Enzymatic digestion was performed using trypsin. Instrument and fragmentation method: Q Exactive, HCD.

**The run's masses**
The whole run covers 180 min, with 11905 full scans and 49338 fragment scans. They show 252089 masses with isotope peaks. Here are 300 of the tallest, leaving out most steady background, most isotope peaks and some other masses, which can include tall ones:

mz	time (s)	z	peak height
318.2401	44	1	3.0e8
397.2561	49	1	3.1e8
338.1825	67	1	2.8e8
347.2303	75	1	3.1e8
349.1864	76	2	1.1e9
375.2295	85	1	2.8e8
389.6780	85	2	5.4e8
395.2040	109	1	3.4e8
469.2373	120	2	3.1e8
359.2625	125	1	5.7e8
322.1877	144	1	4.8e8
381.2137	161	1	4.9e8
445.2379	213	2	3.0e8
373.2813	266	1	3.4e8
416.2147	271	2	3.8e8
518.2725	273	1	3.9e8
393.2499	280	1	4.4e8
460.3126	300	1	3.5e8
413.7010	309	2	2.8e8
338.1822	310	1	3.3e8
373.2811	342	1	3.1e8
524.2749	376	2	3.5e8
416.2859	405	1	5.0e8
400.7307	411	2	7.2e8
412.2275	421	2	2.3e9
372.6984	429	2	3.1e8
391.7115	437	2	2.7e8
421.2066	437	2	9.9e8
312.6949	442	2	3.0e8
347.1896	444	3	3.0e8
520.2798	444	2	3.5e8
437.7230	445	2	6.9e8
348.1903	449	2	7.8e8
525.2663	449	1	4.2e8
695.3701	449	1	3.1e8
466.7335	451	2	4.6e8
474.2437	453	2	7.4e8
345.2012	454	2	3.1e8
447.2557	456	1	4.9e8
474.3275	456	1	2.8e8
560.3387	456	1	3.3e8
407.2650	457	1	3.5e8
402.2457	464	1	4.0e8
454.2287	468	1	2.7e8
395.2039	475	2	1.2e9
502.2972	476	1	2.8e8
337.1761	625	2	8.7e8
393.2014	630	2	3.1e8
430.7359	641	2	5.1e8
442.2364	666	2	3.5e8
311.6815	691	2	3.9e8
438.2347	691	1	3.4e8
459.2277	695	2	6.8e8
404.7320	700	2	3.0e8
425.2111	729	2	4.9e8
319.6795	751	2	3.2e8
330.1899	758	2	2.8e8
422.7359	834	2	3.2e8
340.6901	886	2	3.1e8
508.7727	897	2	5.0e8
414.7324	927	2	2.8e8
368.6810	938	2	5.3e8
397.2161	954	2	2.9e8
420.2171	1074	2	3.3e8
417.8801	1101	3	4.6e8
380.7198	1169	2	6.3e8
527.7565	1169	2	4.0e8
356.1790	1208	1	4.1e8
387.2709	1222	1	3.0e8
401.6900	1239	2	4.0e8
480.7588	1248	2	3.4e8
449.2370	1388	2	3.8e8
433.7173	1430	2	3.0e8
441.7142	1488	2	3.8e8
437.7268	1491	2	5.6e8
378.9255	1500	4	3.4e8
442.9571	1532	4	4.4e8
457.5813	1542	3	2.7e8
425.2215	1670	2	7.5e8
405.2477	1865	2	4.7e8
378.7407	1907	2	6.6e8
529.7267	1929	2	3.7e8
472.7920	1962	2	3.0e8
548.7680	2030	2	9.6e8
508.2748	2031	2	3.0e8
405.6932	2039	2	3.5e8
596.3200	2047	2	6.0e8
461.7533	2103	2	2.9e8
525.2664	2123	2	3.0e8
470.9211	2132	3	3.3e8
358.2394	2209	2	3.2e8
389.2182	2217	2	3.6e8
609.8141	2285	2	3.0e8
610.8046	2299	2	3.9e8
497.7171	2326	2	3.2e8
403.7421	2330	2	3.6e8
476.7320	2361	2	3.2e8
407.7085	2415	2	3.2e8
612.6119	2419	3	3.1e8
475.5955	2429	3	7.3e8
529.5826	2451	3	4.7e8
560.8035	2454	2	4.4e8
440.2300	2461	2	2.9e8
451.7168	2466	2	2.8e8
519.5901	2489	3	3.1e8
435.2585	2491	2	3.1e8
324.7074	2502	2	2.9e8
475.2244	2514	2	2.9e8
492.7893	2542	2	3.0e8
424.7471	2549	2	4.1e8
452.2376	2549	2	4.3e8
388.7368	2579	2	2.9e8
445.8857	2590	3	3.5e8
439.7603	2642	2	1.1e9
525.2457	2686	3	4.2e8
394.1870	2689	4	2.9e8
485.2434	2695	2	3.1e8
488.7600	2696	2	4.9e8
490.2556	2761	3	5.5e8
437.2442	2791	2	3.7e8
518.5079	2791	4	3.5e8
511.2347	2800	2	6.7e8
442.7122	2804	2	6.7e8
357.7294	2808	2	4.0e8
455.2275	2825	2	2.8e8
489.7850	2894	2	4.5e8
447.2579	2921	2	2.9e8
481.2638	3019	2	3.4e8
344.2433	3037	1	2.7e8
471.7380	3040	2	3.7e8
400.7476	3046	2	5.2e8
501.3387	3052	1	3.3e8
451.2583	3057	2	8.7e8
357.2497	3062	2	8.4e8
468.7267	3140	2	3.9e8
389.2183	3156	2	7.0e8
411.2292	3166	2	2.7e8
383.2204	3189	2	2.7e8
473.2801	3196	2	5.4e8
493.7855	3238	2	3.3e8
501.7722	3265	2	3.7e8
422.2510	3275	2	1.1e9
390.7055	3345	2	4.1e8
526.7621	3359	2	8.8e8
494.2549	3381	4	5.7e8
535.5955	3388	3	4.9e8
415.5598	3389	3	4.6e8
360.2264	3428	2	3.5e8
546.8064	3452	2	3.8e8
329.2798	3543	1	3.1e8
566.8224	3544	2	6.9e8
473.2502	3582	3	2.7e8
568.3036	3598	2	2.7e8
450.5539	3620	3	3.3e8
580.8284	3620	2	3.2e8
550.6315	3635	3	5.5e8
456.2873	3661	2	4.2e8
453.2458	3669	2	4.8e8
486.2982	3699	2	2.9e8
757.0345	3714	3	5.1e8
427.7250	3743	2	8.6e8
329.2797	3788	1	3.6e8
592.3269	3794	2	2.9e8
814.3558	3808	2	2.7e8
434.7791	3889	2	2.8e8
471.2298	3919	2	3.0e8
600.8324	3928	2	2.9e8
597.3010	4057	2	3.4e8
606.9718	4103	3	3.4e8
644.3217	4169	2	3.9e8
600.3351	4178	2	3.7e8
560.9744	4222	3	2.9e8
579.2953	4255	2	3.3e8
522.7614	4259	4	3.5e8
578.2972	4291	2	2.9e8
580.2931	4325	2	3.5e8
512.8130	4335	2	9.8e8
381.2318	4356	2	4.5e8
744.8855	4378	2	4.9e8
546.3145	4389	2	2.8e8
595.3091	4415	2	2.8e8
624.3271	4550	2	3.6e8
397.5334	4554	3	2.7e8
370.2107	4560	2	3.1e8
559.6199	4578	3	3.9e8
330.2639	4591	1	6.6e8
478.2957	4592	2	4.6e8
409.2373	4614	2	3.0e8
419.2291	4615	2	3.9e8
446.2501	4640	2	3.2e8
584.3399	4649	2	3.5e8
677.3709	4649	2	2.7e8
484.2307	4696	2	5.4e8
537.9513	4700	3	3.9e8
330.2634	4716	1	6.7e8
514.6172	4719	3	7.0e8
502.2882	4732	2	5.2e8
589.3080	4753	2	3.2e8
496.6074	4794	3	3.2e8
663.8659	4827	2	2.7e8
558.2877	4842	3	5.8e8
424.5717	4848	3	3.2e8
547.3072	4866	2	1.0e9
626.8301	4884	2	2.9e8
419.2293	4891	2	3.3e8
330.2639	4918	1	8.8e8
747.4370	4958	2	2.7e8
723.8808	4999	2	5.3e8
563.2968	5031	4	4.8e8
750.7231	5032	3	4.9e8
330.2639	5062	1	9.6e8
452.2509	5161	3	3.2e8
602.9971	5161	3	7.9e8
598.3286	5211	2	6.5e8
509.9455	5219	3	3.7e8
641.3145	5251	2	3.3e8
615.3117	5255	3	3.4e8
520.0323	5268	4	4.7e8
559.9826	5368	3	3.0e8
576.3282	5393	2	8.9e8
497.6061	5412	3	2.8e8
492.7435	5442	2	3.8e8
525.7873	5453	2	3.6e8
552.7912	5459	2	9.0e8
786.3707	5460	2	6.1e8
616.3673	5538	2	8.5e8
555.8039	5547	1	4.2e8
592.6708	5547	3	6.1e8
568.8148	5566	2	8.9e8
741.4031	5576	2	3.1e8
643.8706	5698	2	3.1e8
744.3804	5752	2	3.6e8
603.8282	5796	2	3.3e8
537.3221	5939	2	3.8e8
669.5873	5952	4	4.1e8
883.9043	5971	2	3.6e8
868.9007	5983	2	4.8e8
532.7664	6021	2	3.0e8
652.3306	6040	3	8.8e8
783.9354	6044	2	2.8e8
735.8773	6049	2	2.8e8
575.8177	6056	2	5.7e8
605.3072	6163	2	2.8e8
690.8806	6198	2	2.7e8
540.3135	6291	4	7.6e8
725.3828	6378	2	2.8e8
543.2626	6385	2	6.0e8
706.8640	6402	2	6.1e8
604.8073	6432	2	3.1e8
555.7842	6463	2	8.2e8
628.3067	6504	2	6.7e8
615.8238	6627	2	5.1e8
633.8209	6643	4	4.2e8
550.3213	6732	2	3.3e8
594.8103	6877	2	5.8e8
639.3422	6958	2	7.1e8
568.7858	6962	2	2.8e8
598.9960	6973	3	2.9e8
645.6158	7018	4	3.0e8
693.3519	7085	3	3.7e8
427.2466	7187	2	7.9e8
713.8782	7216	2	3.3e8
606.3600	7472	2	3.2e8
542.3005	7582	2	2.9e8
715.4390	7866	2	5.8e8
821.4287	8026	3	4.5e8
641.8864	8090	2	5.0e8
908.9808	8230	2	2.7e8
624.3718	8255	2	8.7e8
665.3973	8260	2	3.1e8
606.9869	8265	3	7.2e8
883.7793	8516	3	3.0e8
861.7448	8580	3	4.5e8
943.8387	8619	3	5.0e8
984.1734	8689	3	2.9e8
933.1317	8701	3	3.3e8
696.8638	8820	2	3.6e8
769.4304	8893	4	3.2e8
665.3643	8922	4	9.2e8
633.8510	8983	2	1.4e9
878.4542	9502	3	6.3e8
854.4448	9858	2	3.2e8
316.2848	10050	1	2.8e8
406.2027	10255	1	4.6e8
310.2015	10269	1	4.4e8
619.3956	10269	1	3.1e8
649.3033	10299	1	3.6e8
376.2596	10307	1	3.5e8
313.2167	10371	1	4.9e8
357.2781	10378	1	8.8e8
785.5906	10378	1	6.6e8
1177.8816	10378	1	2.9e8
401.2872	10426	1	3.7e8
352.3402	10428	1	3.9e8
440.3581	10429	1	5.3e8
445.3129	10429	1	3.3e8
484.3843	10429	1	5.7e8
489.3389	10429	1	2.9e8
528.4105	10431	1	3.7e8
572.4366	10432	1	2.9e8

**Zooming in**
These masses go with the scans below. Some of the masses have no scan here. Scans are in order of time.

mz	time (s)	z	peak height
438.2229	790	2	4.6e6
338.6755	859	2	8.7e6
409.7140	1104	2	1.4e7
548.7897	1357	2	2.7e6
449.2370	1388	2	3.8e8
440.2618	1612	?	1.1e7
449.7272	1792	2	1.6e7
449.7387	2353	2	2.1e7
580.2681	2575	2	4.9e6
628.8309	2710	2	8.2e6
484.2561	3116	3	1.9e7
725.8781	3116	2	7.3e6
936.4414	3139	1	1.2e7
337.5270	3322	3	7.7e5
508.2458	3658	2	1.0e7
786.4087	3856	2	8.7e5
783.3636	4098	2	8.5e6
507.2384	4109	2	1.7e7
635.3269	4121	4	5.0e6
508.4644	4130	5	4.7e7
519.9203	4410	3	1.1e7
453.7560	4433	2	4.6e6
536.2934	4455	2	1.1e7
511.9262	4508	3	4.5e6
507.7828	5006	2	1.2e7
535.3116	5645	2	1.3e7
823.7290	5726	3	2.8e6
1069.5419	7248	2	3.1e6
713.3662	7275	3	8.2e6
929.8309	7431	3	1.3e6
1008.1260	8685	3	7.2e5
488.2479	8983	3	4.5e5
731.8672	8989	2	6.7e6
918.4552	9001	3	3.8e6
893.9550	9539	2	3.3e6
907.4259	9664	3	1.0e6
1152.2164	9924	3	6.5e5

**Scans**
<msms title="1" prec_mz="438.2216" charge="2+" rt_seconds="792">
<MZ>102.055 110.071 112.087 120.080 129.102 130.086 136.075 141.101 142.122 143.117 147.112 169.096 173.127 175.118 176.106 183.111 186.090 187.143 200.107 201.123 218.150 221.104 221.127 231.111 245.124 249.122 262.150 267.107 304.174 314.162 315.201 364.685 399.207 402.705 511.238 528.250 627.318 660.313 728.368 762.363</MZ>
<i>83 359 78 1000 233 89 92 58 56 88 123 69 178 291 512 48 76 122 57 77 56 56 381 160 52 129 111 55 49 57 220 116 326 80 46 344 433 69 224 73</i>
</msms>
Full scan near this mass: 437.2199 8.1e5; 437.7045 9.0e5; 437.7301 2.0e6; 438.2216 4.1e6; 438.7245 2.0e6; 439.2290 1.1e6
Assignment: FTVEHSR
Confidence: high
Marked peaks: 102.055 imm E | 110.071 imm H | 112.087 imm R-NH3 | 120.080 imm F | 173.127 TV-CO internal | 175.118 y1 | 183.111 TV-H2O internal | 201.123 TV internal | 221.127 a2 | 231.111 b2-H2O | 245.124 y2-NH3 | 249.122 b2 | 262.150 y2 | 267.107 EH internal | 314.162 y5²⁺ | 364.685 y6²⁺ | 399.207 y3 | 528.250 y4 | 627.318 y5 | 728.368 y6

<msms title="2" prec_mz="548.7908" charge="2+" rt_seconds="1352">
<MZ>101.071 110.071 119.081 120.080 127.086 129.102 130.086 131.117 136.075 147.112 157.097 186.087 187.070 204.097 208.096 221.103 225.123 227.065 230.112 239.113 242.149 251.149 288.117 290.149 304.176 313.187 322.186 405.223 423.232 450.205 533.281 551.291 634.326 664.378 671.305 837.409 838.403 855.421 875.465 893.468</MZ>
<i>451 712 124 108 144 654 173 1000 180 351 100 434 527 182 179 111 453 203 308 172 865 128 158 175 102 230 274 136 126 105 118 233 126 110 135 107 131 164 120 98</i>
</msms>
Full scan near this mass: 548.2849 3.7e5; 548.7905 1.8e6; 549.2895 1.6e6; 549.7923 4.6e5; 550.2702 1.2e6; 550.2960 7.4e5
Assignment: LQALHTQTQG
Confidence: high
Marked peaks: 101.071 imm Q | 110.071 imm H | 186.087 y2-H2O | 187.070 y2-NH3 | 204.097 y2 | 225.123 b2-NH3 | 242.149 b2 | 288.117 y3-NH3 | 313.187 b3 | 322.186 ALH internal | 423.232 ALHT internal | 664.378 b6 | 671.305 y6 | 837.409 y8-H2O | 838.403 y8-NH3 | 855.421 y8 | 875.465 b8-H2O | 893.468 b8

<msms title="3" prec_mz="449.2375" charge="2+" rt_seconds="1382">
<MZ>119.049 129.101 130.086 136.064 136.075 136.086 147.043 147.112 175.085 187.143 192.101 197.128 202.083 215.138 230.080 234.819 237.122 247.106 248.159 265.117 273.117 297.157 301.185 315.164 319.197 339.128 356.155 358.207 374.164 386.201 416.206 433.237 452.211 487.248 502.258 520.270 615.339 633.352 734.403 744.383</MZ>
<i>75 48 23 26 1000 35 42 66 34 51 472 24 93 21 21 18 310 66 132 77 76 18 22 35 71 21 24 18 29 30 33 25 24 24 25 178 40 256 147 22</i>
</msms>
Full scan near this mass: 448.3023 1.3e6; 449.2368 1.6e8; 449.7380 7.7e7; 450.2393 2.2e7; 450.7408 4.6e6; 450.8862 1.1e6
Assignment: YTLSNATK
Confidence: high
Marked peaks: 129.101 y1-H2O | 130.086 y1-NH3 | 136.075 imm Y | 147.112 y1 | 187.143 TL-CO internal | 197.128 TL-H2O internal | 215.138 TL internal | 237.122 a2 | 247.106 b2-H2O | 248.159 y2 | 265.117 b2 | 273.117 SNA internal | 297.157 LSN-H2O internal | 301.185 y3-H2O | 315.164 LSN internal | 319.197 y3 | 374.164 SNAT internal | 386.201 LSNA internal | 416.206 y4-NH3 | 433.237 y4 | 502.258 y5-H2O | 520.270 y5 | 615.339 y6-H2O | 633.352 y6 | 734.403 y7

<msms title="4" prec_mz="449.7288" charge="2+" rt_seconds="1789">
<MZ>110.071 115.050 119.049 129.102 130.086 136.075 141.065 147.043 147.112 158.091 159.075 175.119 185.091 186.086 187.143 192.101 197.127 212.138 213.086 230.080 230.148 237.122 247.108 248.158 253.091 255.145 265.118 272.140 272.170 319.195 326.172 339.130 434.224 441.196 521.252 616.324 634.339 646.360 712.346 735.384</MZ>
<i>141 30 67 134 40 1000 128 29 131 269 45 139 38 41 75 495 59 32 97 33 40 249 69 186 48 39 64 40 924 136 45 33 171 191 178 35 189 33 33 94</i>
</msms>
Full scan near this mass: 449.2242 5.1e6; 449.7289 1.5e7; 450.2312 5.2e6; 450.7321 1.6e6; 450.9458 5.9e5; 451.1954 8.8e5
Relative to scan 3, this peptide measures about 0.98 Da heavier. Recurring here: that scan's b2, y1, y2 and y3. Shifted by that mass: that scan's y4 to 434.224, y5 to 521.252, y6 to 634.339, y7 to 735.384.
Assignment: YTLSN(deam)ATK
Confidence: high
Marked peaks: 129.102 y1-H2O | 130.086 y1-NH3 | 136.075 imm Y | 147.112 y1 | 230.148 y2-H2O | 237.122 a2 | 247.108 b2-H2O | 248.158 y2 | 265.118 b2 | 319.195 y3 | 434.224 y4 | 521.252 y5 | 616.324 y6-H2O | 634.339 y6 | 735.384 y7

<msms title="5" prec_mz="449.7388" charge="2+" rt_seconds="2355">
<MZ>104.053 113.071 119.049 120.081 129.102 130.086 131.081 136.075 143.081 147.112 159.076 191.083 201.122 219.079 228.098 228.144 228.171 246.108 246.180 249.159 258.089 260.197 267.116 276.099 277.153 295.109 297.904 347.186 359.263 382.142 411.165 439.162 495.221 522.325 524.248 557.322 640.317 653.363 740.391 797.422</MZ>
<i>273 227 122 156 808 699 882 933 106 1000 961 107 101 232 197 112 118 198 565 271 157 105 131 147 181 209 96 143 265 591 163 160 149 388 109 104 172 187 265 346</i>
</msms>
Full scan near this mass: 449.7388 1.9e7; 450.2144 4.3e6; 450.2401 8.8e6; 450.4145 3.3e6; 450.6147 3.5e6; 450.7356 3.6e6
Assignment: TGSMYIVK
Confidence: high
Marked peaks: 104.053 imm M | 129.102 y1-H2O | 130.086 y1-NH3 | 131.081 a2 | 136.075 imm Y | 147.112 y1 | 159.076 b2 | 191.083 SM-CO internal | 219.079 SM internal | 228.098 b3-H2O | 228.171 y2-H2O | 246.108 b3 | 246.180 y2 | 249.159 YI-CO internal | 258.089 GSM-H2O internal | 267.116 MY-CO internal | 276.099 GSM internal | 277.153 YI internal | 295.109 MY internal | 359.263 y3 | 382.142 SMY internal | 439.162 GSMY internal | 495.221 SMYI internal | 522.325 y4 | 653.363 y5 | 740.391 y6 | 797.422 y7

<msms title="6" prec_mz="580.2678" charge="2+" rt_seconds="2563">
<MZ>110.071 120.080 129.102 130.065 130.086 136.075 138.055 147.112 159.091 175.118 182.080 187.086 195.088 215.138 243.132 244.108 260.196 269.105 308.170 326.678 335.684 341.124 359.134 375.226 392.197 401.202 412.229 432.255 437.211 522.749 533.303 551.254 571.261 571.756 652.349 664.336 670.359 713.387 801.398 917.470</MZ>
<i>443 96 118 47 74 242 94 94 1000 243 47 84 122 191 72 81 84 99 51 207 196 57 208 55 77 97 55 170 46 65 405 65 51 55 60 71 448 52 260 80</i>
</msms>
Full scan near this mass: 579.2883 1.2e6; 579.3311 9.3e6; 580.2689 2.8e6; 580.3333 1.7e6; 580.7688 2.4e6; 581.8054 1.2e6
Assignment: DGWMHTGTVR
Confidence: high
Marked peaks: 110.071 imm H | 159.091 imm W | 175.118 y1 | 244.108 GW internal | 269.105 MH internal | 326.678 y6-H2O²⁺ | 335.684 y6²⁺ | 341.124 b3-H2O | 359.134 b3 | 392.197 y7-H2O²⁺ | 401.202 y7²⁺ | 432.255 y4 | 522.749 y9²⁺ | 533.303 y5 | 571.261 precursor-H2O²⁺ | 571.756 precursor-NH3²⁺ | 652.349 y6-H2O | 670.359 y6 | 801.398 y7

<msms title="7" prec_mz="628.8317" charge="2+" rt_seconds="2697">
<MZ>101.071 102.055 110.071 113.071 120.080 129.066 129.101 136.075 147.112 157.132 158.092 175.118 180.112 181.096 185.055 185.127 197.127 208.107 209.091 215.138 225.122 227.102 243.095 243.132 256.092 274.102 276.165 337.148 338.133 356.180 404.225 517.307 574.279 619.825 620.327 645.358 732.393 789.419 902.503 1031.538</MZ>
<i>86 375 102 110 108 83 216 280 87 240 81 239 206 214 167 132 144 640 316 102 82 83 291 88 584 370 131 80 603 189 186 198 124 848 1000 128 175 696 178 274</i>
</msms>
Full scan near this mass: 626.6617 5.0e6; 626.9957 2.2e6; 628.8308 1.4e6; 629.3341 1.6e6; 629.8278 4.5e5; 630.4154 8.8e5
Assignment: QPELGSQLQTR
Confidence: high
Marked peaks: 101.071 a1 | 102.055 imm E | 158.092 y1-NH3 | 175.118 y1 | 208.107 b2-H2O | 209.091 b2-NH3 | 215.138 EL-CO internal | 225.122 EL-H2O internal | 227.102 PE internal | 243.132 EL internal | 276.165 y2 | 337.148 b3-H2O | 338.133 b3-NH3 | 404.225 y3 | 517.307 y4 | 619.825 precursor-H2O²⁺ | 620.327 precursor-NH3²⁺ | 645.358 y5 | 732.393 y6 | 789.419 y7 | 902.503 y8 | 1031.538 y9

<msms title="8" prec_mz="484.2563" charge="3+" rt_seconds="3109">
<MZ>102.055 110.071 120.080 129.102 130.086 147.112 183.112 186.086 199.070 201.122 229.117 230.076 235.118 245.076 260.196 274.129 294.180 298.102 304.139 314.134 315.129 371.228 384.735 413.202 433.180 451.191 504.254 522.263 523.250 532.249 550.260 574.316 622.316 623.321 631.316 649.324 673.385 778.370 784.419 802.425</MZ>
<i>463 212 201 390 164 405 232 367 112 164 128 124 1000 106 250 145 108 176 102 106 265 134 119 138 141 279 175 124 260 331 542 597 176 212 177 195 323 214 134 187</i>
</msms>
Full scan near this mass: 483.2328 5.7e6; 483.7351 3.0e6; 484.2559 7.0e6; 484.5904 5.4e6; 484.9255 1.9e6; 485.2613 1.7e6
Assignment: HPSEVVEVGQELK
Confidence: high
Marked peaks: 102.055 imm E | 110.071 imm H | 129.102 y1-H2O | 130.086 y1-NH3 | 147.112 y1 | 186.086 GQ internal | 201.122 EV-CO internal | 229.117 EV internal | 235.118 b2 | 260.196 y2 | 304.139 b3-H2O | 314.134 PSE internal | 315.129 GQE internal | 371.228 y3-H2O | 413.202 PSEV internal | 433.180 b4-H2O | 451.191 b4 | 522.263 a5 | 523.250 b10-NH3²⁺ | 532.249 b5-H2O | 550.260 b5 | 574.316 y5 | 631.316 b6-H2O | 649.324 b6 | 673.385 y6 | 778.370 b7 | 784.419 y7-H2O | 802.425 y7

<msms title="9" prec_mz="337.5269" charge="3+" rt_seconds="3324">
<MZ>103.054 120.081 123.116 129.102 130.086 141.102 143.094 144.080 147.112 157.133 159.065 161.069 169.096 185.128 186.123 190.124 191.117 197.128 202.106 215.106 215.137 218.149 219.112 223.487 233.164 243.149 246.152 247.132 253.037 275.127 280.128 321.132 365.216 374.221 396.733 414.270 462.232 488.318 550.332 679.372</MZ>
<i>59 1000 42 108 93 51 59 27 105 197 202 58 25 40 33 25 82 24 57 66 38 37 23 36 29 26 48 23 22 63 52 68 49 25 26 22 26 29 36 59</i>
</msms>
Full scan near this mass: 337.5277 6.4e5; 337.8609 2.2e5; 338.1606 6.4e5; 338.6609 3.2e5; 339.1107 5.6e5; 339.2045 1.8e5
Assignment: FALEK(cam)FAK
Confidence: medium
Marked peaks: 120.081 imm F | 129.102 y1-H2O | 130.086 y1-NH3 | 147.112 y1 | 157.133 AL-CO internal | 185.128 AL internal | 191.117 a2 | 218.149 y2 | 219.112 b2 | 365.216 y3 | 396.733 y6²⁺ | 462.232 EK(cam)F internal | 550.332 y4 | 679.372 y5

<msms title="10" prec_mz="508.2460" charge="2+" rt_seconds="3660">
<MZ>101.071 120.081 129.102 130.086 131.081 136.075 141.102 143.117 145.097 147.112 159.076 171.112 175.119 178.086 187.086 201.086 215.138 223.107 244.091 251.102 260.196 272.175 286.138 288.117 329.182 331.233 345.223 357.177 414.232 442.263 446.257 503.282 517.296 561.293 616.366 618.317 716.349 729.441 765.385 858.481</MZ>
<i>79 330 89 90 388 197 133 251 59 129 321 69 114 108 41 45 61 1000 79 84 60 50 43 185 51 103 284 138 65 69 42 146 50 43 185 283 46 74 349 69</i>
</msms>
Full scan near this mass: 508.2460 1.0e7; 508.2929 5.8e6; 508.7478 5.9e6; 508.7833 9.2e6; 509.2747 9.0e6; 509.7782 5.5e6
Assignment: SYFGTDGIR
Confidence: fairly high
Marked peaks: 120.081 imm F | 131.081 GT-CO internal | 136.075 imm Y | 143.117 GI-CO internal | 159.076 GT internal | 171.112 GI internal | 175.119 y1 | 223.107 a2 | 251.102 b2 | 286.138 DGI internal | 345.223 y3 | 561.293 y5 | 618.317 y6 | 765.385 y7

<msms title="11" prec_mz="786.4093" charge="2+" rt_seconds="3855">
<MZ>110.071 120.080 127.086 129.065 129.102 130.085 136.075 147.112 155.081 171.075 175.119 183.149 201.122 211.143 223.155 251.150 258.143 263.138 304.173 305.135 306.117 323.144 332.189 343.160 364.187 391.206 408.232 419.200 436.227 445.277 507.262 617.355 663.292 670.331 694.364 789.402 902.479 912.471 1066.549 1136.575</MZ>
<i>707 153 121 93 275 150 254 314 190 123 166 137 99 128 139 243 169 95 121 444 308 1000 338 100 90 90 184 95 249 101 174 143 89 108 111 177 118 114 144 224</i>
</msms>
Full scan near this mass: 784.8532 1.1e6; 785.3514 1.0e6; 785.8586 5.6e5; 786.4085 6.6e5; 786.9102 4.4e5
Assignment: ANHLAYLGDATIGQK
Confidence: high
Marked peaks: 110.071 imm H | 129.102 y1-H2O | 130.085 y1-NH3 | 136.075 imm Y | 147.112 y1 | 223.155 HL-CO internal | 251.150 HL internal | 258.143 y2-NH3 | 305.135 b3-H2O | 306.117 b3-NH3 | 323.144 b3 | 332.189 y3 | 408.232 a4 | 419.200 b4-NH3 | 436.227 b4 | 445.277 y4 | 507.262 b5 | 617.355 y6 | 670.331 b6 | 789.402 y8 | 902.479 y9 | 1136.575 y11

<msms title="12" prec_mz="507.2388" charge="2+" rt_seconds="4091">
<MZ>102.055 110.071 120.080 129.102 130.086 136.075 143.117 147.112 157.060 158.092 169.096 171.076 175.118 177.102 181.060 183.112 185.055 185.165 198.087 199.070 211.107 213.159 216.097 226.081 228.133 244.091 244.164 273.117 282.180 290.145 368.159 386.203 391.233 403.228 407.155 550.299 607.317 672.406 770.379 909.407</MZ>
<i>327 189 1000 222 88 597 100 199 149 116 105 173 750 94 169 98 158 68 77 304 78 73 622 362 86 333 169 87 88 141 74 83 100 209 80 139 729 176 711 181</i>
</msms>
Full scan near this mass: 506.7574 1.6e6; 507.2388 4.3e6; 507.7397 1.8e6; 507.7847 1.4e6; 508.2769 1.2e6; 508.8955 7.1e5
Assignment: NEYGFLDR
Confidence: high
Marked peaks: 102.055 imm E | 120.080 imm F | 136.075 imm Y | 158.092 y1-NH3 | 175.118 y1 | 216.097 a2 | 226.081 b2-H2O | 244.091 b2 | 273.117 y2-NH3 | 290.145 y2 | 368.159 YGF internal | 386.203 y3-NH3 | 403.228 y3 | 407.155 b3 | 550.299 y4 | 607.317 y5 | 770.379 y6

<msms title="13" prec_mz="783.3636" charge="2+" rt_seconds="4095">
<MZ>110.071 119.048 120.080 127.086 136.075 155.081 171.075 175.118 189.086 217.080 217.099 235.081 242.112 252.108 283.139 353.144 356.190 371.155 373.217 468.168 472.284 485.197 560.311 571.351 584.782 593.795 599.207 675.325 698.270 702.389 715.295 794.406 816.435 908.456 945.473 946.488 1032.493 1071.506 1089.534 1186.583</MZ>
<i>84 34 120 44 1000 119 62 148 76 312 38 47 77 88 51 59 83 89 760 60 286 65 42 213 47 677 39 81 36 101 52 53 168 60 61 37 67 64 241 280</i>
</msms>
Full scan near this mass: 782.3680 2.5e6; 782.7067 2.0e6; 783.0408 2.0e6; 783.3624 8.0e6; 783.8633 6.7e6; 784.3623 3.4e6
Assignment: TDYPGSENMVVPTR
Confidence: high
Marked peaks: 127.086 PG-CO internal | 136.075 imm Y | 155.081 PG internal | 175.118 y1 | 189.086 a2 | 217.080 b2 | 242.112 PGS internal | 356.190 y3-NH3 | 371.155 PGSE internal | 373.217 y3 | 472.284 y4 | 485.197 PGSEN internal | 571.351 y5 | 593.795 y11²⁺ | 675.325 y12²⁺ | 702.389 y6 | 816.435 y7 | 945.473 y8 | 1089.534 y10 | 1186.583 y11

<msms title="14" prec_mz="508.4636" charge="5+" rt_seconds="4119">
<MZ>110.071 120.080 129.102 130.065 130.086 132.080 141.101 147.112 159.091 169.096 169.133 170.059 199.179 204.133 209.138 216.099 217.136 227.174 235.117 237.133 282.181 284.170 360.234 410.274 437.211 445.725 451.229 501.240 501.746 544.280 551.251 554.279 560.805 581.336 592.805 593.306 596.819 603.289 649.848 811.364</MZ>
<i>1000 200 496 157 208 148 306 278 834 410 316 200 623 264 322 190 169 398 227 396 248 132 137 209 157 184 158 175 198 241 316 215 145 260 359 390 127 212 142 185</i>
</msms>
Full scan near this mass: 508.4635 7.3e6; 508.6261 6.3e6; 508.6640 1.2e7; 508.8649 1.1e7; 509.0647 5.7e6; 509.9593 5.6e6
Assignment: HVAENPYKPAIIWEGDHPSLHK
Confidence: fairly high
Marked peaks: 110.071 imm H | 129.102 y1-H2O | 130.086 y1-NH3 | 141.101 PA-CO internal | 147.112 y1 | 159.091 imm W | 169.096 PA internal | 199.179 II-CO internal | 209.138 a2 | 227.174 II internal | 235.117 HP internal | 237.133 b2 | 282.181 PAI internal | 284.170 y2 | 410.274 KPAI internal | 437.211 b4 | 445.725 y8²⁺ | 501.240 y9-H2O²⁺ | 501.746 y9-H2O²⁺ 13C | 551.251 b5 | 554.279 b10²⁺ | 581.336 y5 | 603.289 y10²⁺ | 811.364 b7

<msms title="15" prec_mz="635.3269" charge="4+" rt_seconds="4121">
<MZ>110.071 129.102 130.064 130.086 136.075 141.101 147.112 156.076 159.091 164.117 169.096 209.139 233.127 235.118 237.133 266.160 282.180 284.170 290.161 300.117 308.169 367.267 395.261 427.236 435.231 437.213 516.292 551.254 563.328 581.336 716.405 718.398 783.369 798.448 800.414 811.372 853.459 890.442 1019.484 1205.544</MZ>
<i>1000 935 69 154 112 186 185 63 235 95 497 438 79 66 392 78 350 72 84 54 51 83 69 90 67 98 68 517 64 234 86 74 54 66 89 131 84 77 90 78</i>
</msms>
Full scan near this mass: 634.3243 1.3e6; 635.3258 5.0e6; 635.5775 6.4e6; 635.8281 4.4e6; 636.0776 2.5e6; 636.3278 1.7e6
The same neutral mass as scan 14, in a different charge state and at about the same time. Recurring here: scan 14's b2, b4, b5, b7, y1, y2 and y5.
Assignment: HVAENPYKPAIIWEGDHPSLHK
Confidence: high
Marked peaks: 110.071 imm H | 129.102 y1-H2O | 130.086 y1-NH3 | 136.075 imm Y | 141.101 PA-CO internal | 147.112 y1 | 159.091 imm W | 169.096 PA internal | 209.139 a2 | 235.118 HP internal | 237.133 b2 | 266.160 y2-H2O | 282.180 PAI internal | 284.170 y2 | 290.161 b3-H2O | 308.169 b3 | 395.261 PAII internal | 435.231 HPSL internal | 437.213 b4 | 551.254 b5 | 563.328 y5-H2O | 581.336 y5 | 718.398 y6 | 783.369 a7 | 800.414 y14²⁺ | 811.372 b7 | 890.442 y8 | 1019.484 y9

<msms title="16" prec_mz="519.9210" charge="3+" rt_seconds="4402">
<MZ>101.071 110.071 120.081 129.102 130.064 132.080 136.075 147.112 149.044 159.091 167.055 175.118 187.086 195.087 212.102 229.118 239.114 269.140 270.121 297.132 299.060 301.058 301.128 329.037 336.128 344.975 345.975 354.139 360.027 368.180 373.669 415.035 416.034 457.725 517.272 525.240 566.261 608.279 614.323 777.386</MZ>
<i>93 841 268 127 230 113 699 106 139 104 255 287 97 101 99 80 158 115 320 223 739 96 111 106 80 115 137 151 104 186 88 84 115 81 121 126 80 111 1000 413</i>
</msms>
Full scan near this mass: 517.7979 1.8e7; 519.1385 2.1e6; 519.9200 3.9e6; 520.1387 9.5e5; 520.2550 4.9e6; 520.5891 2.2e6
Assignment: QWLDTHYPNVER
Confidence: fairly high
Marked peaks: 101.071 a1 | 110.071 imm H | 136.075 imm Y | 159.091 imm W | 175.118 y1 | 212.102 PN internal | 229.118 LD internal | 239.114 TH internal | 297.132 b2-H2O | 301.128 HY internal | 336.128 DTH-H2O internal | 354.139 DTH internal | 457.725 y7²⁺ | 517.272 y4 | 525.240 b4-H2O | 614.323 y5 | 777.386 y6

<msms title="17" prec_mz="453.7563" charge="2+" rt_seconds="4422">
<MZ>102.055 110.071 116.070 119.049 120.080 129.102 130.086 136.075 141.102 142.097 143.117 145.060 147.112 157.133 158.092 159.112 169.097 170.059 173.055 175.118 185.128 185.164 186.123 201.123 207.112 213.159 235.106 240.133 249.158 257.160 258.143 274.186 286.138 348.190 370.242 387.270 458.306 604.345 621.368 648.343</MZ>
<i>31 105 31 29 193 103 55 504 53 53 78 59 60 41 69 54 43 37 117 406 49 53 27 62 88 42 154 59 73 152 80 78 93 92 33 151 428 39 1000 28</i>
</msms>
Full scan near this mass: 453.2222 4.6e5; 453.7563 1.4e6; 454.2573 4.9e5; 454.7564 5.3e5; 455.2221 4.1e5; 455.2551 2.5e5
Assignment: DGIYAIVR
Confidence: high
Marked peaks: 136.075 imm Y | 145.060 a2 | 157.133 AI-CO internal | 158.092 y1-NH3 | 173.055 b2 | 175.118 y1 | 185.128 AI internal | 185.164 IV-CO internal | 207.112 YA-CO internal | 213.159 IV internal | 235.106 YA internal | 257.160 y2-NH3 | 258.143 a3 | 274.186 y2 | 286.138 b3 | 348.190 IYA internal | 370.242 y3-NH3 | 387.270 y3 | 458.306 y4 | 604.345 y5-NH3 | 621.368 y5

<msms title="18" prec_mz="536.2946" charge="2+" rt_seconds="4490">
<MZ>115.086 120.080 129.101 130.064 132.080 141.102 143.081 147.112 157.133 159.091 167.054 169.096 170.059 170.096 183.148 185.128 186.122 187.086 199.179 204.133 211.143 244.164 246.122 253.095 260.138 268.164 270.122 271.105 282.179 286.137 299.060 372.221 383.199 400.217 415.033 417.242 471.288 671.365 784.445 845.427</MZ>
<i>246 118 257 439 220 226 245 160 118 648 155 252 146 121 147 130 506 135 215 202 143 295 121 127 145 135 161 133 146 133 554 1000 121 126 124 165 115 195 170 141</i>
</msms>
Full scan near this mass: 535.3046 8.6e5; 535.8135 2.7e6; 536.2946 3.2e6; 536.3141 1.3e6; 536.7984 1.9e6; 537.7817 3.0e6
Assignment: WTIAEVPAGK
Confidence: high
Marked peaks: 129.101 y1-H2O | 147.112 y1 | 159.091 imm W | 186.122 y2-H2O | 204.133 y2 | 260.138 a2 | 268.164 VPA internal | 270.122 b2-H2O | 372.221 y4 | 471.288 y5 | 671.365 y7 | 784.445 y8

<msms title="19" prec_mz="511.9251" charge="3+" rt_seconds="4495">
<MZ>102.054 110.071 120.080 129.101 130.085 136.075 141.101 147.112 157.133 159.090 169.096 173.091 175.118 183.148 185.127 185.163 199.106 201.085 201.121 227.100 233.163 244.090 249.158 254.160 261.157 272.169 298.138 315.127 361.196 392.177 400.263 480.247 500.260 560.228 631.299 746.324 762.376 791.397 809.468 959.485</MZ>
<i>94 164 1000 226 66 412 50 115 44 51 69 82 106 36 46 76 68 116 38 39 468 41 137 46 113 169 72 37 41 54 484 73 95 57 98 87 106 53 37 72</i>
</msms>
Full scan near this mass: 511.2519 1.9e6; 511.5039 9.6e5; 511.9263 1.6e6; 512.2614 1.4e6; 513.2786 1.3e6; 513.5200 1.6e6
Assignment: FLAENPAEFDPRK
Confidence: fairly high
Marked peaks: 102.054 imm E | 120.080 imm F | 129.101 y1-H2O | 130.085 y1-NH3 | 141.101 PA-CO internal | 147.112 y1 | 157.133 LA-CO internal | 169.096 PA internal | 173.091 AE-CO internal | 185.127 LA internal | 201.085 AE internal | 233.163 a2 | 244.090 EN internal | 254.160 PR internal | 261.157 b2 | 298.138 PAE internal | 315.127 AEN internal | 400.263 y3 | 480.247 y8²⁺ | 560.228 PAEFD internal | 791.397 y6 | 959.485 y8

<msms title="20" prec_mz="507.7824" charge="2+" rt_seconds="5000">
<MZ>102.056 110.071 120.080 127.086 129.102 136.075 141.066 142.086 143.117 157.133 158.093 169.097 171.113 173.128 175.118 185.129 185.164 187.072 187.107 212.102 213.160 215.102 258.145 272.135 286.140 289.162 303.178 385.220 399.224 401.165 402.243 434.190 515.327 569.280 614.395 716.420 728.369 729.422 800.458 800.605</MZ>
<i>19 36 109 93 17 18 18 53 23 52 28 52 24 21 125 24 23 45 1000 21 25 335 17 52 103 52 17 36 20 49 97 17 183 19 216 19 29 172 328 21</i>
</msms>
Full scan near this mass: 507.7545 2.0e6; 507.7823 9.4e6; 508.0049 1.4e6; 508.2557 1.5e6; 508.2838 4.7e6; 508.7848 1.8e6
Assignment: DVALKAQNR
Confidence: very low
Marked peaks: 143.117 VA-CO internal | 157.133 AL-CO internal | 158.093 y1-NH3 | 171.113 VA internal | 175.118 y1 | 185.129 AL internal | 187.107 a2 | 215.102 b2 | 258.145 a3 | 272.135 y2-NH3 | 286.140 b3 | 289.162 y2 | 399.224 b4 | 729.422 y6 | 800.458 y7

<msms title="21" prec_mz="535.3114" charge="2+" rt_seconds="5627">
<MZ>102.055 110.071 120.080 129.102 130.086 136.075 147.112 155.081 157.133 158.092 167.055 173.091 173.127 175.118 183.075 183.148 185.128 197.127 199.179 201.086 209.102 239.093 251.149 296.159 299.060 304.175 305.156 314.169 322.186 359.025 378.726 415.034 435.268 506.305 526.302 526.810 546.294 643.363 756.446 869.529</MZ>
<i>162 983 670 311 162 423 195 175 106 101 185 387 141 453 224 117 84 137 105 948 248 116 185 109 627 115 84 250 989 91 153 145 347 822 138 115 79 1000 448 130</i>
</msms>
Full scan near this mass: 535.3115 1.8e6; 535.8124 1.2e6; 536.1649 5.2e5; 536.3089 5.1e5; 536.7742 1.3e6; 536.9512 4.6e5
Assignment: EALLHALFR
Confidence: high
Marked peaks: 102.055 a1 | 110.071 imm H | 120.080 imm F | 157.133 AL-CO internal | 158.092 y1-NH3 | 173.091 a2 | 175.118 y1 | 183.075 b2-H2O | 185.128 AL internal | 201.086 b2 | 209.102 HA internal | 251.149 LH internal | 296.159 b3-H2O | 304.175 y2-H2O | 305.156 y2-NH3 | 314.169 b3 | 322.186 y2 | 378.726 y6²⁺ | 435.268 y3 | 506.305 y4 | 526.302 precursor-H2O²⁺ | 546.294 b5-H2O | 643.363 y5 | 756.446 y6 | 869.529 y7

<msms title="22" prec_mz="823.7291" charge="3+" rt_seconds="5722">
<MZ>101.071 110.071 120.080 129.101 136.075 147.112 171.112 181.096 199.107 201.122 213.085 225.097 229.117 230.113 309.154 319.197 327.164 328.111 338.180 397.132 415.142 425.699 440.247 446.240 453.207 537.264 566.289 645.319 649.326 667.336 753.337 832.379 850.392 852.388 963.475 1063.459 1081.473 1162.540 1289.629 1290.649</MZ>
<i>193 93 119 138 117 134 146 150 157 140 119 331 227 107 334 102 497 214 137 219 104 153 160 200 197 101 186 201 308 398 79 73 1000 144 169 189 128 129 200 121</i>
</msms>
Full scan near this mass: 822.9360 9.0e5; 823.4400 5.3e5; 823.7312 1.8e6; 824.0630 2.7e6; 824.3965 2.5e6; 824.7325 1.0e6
Assignment: SHLDLTPDDSVPTQLPSESMTAK
Confidence: high
Marked peaks: 101.071 imm Q | 110.071 imm H | 129.101 y1-H2O | 147.112 y1 | 171.112 TP-CO internal | 181.096 TP-H2O internal | 199.107 TP internal | 201.122 y2-NH3 | 213.085 PD internal | 225.097 b2 | 229.117 LD internal | 230.113 TQ internal | 309.154 PTQ-H2O internal | 319.197 y3 | 327.164 PTQ internal | 328.111 PDD internal | 338.180 b3 | 415.142 PDDS internal | 425.699 y8²⁺ | 440.247 PTQL internal | 453.207 b4 | 537.264 y5 | 566.289 b5 | 645.319 y12²⁺ | 649.326 b6-H2O | 667.336 b6 | 753.337 y7 | 832.379 y8-H2O | 850.392 y8 | 963.475 y9 | 1063.459 b10-H2O | 1081.473 b10 | 1289.629 y12

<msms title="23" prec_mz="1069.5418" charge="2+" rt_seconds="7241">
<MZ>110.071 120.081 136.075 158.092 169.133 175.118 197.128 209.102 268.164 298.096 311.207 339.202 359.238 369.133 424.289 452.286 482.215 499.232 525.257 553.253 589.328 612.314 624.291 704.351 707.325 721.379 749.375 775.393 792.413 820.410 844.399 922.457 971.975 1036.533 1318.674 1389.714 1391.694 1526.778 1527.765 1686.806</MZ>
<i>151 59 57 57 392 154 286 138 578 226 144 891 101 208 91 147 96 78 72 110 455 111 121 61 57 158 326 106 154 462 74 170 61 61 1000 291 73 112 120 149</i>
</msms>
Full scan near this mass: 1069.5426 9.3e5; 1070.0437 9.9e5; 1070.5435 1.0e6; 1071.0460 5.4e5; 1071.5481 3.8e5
Assignment: PVAAIC(cam)HAPWIFADTEIAR
Confidence: high
Marked peaks: 110.071 imm H | 120.081 imm F | 158.092 y1-NH3 | 169.133 a2 | 175.118 y1 | 197.128 b2 | 209.102 HA internal | 268.164 b3 | 298.096 C(cam)H internal | 311.207 a4 | 339.202 b4 | 359.238 y3 | 369.133 C(cam)HA internal | 424.289 a5 | 452.286 b5 | 482.215 AIC(cam)H internal | 589.328 y5 | 612.314 b6 | 704.351 y6 | 721.379 a7 | 749.375 b7 | 775.393 y7 | 792.413 a8 | 820.410 b8 | 922.457 y8 | 1318.674 y11 | 1389.714 y12 | 1526.778 y13 | 1686.806 y14

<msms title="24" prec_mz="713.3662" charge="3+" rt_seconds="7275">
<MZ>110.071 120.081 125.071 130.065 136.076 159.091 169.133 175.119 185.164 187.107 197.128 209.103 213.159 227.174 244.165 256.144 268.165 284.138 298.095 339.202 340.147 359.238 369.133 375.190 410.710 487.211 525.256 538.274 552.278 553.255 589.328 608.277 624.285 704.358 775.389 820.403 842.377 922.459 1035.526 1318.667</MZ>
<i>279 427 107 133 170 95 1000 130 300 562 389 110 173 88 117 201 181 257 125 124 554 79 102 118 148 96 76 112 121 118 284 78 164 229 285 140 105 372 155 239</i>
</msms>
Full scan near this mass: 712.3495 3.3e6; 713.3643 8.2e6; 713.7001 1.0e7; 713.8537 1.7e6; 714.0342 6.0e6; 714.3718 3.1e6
The same neutral mass as scan 23, at another charge. Shared peaks include that scan's b8, y1, y3, y5, y6, y7, y8 and y11.
Assignment: PVAAIC(cam)HAPWIFADTEIAR
Confidence: high
Marked peaks: 110.071 imm H | 120.081 imm F | 159.091 imm W | 169.133 a2 | 175.119 y1 | 197.128 b2 | 209.103 HA internal | 256.144 PW-CO internal | 268.165 b3 | 284.138 PW internal | 298.095 C(cam)H internal | 339.202 b4 | 359.238 y3 | 369.133 C(cam)HA internal | 375.190 b7²⁺ | 410.710 b8²⁺ | 552.278 b10²⁺ | 589.328 y5 | 704.358 y6 | 775.389 y7 | 820.403 b8 | 922.459 y8 | 1318.667 y11

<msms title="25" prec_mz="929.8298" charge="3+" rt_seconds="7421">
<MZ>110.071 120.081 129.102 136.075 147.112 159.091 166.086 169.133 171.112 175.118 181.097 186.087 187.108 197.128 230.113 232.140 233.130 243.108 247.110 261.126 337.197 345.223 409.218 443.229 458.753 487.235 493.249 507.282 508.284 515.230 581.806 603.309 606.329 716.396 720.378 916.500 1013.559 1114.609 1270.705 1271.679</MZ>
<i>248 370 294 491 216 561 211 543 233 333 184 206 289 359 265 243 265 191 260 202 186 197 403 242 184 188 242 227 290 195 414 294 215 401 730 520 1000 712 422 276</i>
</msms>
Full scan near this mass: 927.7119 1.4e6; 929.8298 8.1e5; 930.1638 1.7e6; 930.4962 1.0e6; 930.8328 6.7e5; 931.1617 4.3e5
Assignment: GIGHQLNPVVM(ox)IGGQGVTPTVIEEIGR
Confidence: high
Marked peaks: 110.071 imm H | 169.133 PV-CO internal | 171.112 b2 | 175.118 y1 | 186.087 GQ internal | 197.128 PV internal | 232.140 y2 | 233.130 M(ox)I-CO internal | 243.108 GGQ internal | 247.110 VM(ox) internal | 261.126 M(ox)I internal | 345.223 y3 | 409.218 b8²⁺ | 443.229 PVVM(ox) internal | 458.753 b9²⁺ | 493.249 b5 | 507.282 y9²⁺ | 508.284 b10²⁺ | 581.806 b11²⁺ | 603.309 y5 | 606.329 b6 | 716.396 y6 | 720.378 b7 | 916.500 b9 | 1013.559 y9 | 1114.609 y10 | 1270.705 y12 | 1271.679 y24-H2O²⁺

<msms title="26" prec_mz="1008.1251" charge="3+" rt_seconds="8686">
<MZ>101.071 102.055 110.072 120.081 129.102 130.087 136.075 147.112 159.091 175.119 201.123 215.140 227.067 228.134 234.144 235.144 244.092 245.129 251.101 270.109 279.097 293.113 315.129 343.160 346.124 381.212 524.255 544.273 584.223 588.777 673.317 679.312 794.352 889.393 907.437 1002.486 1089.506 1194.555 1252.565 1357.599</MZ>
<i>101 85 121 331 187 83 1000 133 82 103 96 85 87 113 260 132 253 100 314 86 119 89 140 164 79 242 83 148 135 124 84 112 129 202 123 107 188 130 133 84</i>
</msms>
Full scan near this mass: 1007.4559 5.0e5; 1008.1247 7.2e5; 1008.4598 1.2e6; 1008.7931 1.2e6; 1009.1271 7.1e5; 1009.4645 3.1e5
Assignment: TANC(cam)HPILGTEYVQDAYSLTDEYFSK
Confidence: high
Marked peaks: 101.071 imm Q | 102.055 imm E | 110.072 imm H | 120.081 imm F | 129.102 y1-H2O | 130.087 y1-NH3 | 136.075 imm Y | 147.112 y1 | 201.123 SL internal | 215.140 LT internal | 228.134 VQ internal | 234.144 y2 | 244.092 QD internal | 251.101 YS internal | 270.109 b3-NH3 | 293.113 EY internal | 315.129 QDA internal | 343.160 VQD internal | 346.124 TDE internal | 381.212 y3 | 524.255 b10-H2O²⁺ | 544.273 y4 | 584.223 b5 | 588.777 b11-H2O²⁺ | 673.317 y5 | 679.312 b12²⁺ | 794.352 b7 | 889.393 y7 | 907.437 b8 | 1002.486 y8 | 1089.506 y9 | 1194.555 b11 | 1252.565 y10 | 1357.599 b12

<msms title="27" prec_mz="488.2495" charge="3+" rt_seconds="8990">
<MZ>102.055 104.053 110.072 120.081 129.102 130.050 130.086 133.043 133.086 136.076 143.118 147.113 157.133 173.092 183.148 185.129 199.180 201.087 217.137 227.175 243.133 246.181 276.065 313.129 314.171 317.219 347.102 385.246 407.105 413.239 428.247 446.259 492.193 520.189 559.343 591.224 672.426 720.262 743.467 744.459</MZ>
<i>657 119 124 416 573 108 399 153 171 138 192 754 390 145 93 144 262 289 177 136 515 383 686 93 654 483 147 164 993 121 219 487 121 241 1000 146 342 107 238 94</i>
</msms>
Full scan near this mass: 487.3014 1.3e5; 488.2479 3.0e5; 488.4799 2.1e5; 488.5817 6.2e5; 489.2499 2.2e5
Assignment: C(cam)DMIAEAIIEAVK
Confidence: high
Marked peaks: 102.055 imm E | 104.053 imm M | 129.102 y1-H2O | 130.086 y1-NH3 | 133.043 a1 | 147.113 y1 | 157.133 IA-CO internal | 173.092 AE-CO internal | 185.129 IA internal | 199.180 II-CO internal | 201.087 AE internal | 227.175 II internal | 243.133 IE internal | 246.181 y2 | 276.065 b2 | 314.171 IAE internal | 317.219 y3 | 407.105 b3 | 413.239 IEAV internal | 428.247 y4-H2O | 446.259 y4 | 492.193 a4 | 520.189 b4 | 559.343 y5 | 591.224 b5 | 672.426 y6 | 720.262 b6 | 743.467 y7

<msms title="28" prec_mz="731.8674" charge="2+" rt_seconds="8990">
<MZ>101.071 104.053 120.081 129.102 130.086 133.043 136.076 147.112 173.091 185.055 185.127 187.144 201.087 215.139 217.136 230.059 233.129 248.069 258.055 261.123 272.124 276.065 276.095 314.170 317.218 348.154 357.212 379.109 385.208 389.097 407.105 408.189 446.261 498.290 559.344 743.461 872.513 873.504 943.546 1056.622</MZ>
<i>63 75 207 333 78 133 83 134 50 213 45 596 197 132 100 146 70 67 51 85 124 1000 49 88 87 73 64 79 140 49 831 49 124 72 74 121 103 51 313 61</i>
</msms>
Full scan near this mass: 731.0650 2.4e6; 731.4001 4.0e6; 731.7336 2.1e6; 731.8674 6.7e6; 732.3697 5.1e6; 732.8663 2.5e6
The same neutral mass as scan 27, at another charge and at about the same time. The peaks in common include that scan's b2, b3, y1, y3, y4, y5 and y7.
Assignment: C(cam)DMIAEAIIEAVK
Confidence: high
Marked peaks: 104.053 imm M | 129.102 y1-H2O | 130.086 y1-NH3 | 133.043 a1 | 147.112 y1 | 173.091 AE-CO internal | 185.127 IA internal | 201.087 AE internal | 248.069 a2 | 258.055 b2-H2O | 272.124 AEA internal | 276.065 b2 | 314.170 IAE internal | 317.218 y3 | 379.109 a3 | 385.208 IAEA internal | 389.097 b3-H2O | 407.105 b3 | 446.261 y4 | 559.344 y5 | 743.461 y7 | 872.513 y8 | 943.546 y9 | 1056.622 y10

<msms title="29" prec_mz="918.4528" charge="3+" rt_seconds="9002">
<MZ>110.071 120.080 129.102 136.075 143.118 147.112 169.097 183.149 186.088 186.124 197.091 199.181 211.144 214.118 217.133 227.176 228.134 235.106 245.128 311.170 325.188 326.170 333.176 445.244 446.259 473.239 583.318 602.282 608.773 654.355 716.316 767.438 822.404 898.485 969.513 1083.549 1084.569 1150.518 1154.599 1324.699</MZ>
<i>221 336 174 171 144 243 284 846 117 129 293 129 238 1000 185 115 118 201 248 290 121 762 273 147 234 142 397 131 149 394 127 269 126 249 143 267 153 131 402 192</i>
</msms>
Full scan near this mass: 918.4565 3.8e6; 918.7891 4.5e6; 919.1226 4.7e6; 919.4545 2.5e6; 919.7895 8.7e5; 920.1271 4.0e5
Assignment: VNPIDFENSEGNLGIANAMLAHLGEK
Confidence: high
Marked peaks: 110.071 imm H | 120.080 imm F | 129.102 y1-H2O | 147.112 y1 | 183.149 PI-CO internal | 186.088 AN internal | 186.124 a2 | 197.091 b2-NH3 | 211.144 PI internal | 214.118 b2 | 228.134 NL internal | 311.170 b3 | 325.188 NPI internal | 326.170 PID internal | 333.176 y3 | 446.259 y4 | 473.239 PIDF internal | 583.318 y5 | 602.282 PIDFE internal | 654.355 y6 | 767.438 y7 | 898.485 y8 | 969.513 y9 | 1083.549 y10 | 1154.599 y11 | 1324.699 y13

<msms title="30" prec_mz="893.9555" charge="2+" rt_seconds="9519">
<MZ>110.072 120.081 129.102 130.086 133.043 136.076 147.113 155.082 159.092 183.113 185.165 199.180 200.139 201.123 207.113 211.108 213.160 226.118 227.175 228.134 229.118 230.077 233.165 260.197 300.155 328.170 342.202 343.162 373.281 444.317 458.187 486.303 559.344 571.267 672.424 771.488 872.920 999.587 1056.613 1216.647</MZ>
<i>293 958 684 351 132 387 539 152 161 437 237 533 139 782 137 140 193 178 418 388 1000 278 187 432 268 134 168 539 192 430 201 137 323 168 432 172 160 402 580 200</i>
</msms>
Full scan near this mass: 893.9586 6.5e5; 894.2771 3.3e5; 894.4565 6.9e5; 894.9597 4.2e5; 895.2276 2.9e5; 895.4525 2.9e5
Assignment: IDLNDC(cam)GPMVLDALLK
Confidence: high
Marked peaks: 129.102 y1-H2O | 130.086 y1-NH3 | 133.043 imm C(cam) | 147.113 y1 | 155.082 GP internal | 185.165 VL-CO internal | 199.180 LL-CO internal | 200.139 LN-CO internal | 201.123 a2 | 211.108 b2-H2O | 213.160 VL internal | 227.175 LL internal | 228.134 LN internal | 229.118 b2 | 230.077 ND internal | 260.197 y2 | 300.155 LDA internal | 328.170 PMV internal | 342.202 b3 | 343.162 DLN internal | 373.281 y3 | 444.317 y4 | 458.187 DLND internal | 559.344 y5 | 571.267 b5 | 672.424 y6 | 999.587 y9 | 1056.613 y10 | 1216.647 y11

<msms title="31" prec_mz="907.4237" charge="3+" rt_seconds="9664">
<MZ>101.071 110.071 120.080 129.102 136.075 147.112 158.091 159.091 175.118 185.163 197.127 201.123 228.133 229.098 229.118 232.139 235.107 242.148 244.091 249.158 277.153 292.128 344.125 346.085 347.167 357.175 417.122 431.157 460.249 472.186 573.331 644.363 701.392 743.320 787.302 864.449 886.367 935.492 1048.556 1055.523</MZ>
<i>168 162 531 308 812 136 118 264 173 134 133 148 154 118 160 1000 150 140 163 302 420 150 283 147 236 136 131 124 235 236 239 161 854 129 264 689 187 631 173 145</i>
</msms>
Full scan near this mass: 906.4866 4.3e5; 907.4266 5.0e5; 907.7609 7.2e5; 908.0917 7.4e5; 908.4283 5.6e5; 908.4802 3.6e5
Assignment: no reliable match

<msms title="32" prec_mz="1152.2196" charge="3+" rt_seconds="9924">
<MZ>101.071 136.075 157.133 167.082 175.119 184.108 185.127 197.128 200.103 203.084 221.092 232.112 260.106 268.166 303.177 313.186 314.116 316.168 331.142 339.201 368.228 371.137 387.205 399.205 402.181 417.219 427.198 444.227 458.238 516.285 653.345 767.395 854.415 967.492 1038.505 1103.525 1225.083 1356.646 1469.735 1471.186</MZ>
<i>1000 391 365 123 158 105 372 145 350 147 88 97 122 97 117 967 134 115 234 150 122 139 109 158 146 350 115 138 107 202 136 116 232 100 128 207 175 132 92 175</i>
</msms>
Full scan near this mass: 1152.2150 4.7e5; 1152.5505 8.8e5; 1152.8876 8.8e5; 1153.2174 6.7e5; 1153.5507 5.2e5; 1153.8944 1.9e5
Assignment: LAQMAGYDGVEIMGSEGYLLNQFLSNHVNQR
Confidence: fairly high
Marked peaks: 101.071 imm Q | 136.075 imm Y | 157.133 a2 | 175.119 y1 | 185.127 b2 | 200.103 AQ internal | 203.084 MA internal | 221.092 GY internal | 232.112 QM-CO internal | 260.106 QM internal | 303.177 y2 | 313.186 b3 | 331.142 AQM internal | 399.205 y3-H2O | 402.181 AQMA internal | 417.219 y3 | 427.198 b4-NH3 | 444.227 b4 | 516.285 y4 | 653.345 y5 | 767.395 y6 | 854.415 y7 | 967.492 y8 | 1038.505 y18²⁺ | 1225.083 y21²⁺ | 1469.735 y12

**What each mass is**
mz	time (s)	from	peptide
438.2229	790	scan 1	FTVEHSR
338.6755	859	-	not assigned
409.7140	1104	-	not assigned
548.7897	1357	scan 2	LQALHTQTQG
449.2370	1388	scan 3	YTLSNATK
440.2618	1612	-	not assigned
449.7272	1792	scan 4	YTLSN(deam)ATK
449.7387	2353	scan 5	TGSMYIVK
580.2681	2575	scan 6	DGWMHTGTVR
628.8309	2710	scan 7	QPELGSQLQTR
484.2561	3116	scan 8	HPSEVVEVGQELK
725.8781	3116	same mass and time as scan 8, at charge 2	HPSEVVEVGQELK
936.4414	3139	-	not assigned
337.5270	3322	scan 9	FALEK(cam)FAK (uncertain)
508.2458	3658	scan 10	SYFGTDGIR
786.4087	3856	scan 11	ANHLAYLGDATIGQK
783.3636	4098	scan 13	TDYPGSENMVVPTR
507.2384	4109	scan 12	NEYGFLDR
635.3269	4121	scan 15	HVAENPYKPAIIWEGDHPSLHK
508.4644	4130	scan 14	HVAENPYKPAIIWEGDHPSLHK
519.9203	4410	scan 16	QWLDTHYPNVER
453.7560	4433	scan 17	DGIYAIVR
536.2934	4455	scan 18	WTIAEVPAGK
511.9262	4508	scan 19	FLAENPAEFDPRK
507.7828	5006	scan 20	DVALKAQNR (only a guess)
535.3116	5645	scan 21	EALLHALFR
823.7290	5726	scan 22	SHLDLTPDDSVPTQLPSESMTAK
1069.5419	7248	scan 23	PVAAIC(cam)HAPWIFADTEIAR
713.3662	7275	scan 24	PVAAIC(cam)HAPWIFADTEIAR
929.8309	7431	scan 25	GIGHQLNPVVM(ox)IGGQGVTPTVIEEIGR
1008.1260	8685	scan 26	TANC(cam)HPILGTEYVQDAYSLTDEYFSK
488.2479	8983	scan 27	C(cam)DMIAEAIIEAVK
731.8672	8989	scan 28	C(cam)DMIAEAIIEAVK
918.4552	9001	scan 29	VNPIDFENSEGNLGIANAMLAHLGEK
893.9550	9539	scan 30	IDLNDC(cam)GPMVLDALLK
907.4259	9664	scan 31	not assigned
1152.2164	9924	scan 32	LAQMAGYDGVEIMGSEGYLLNQFLSNHVNQR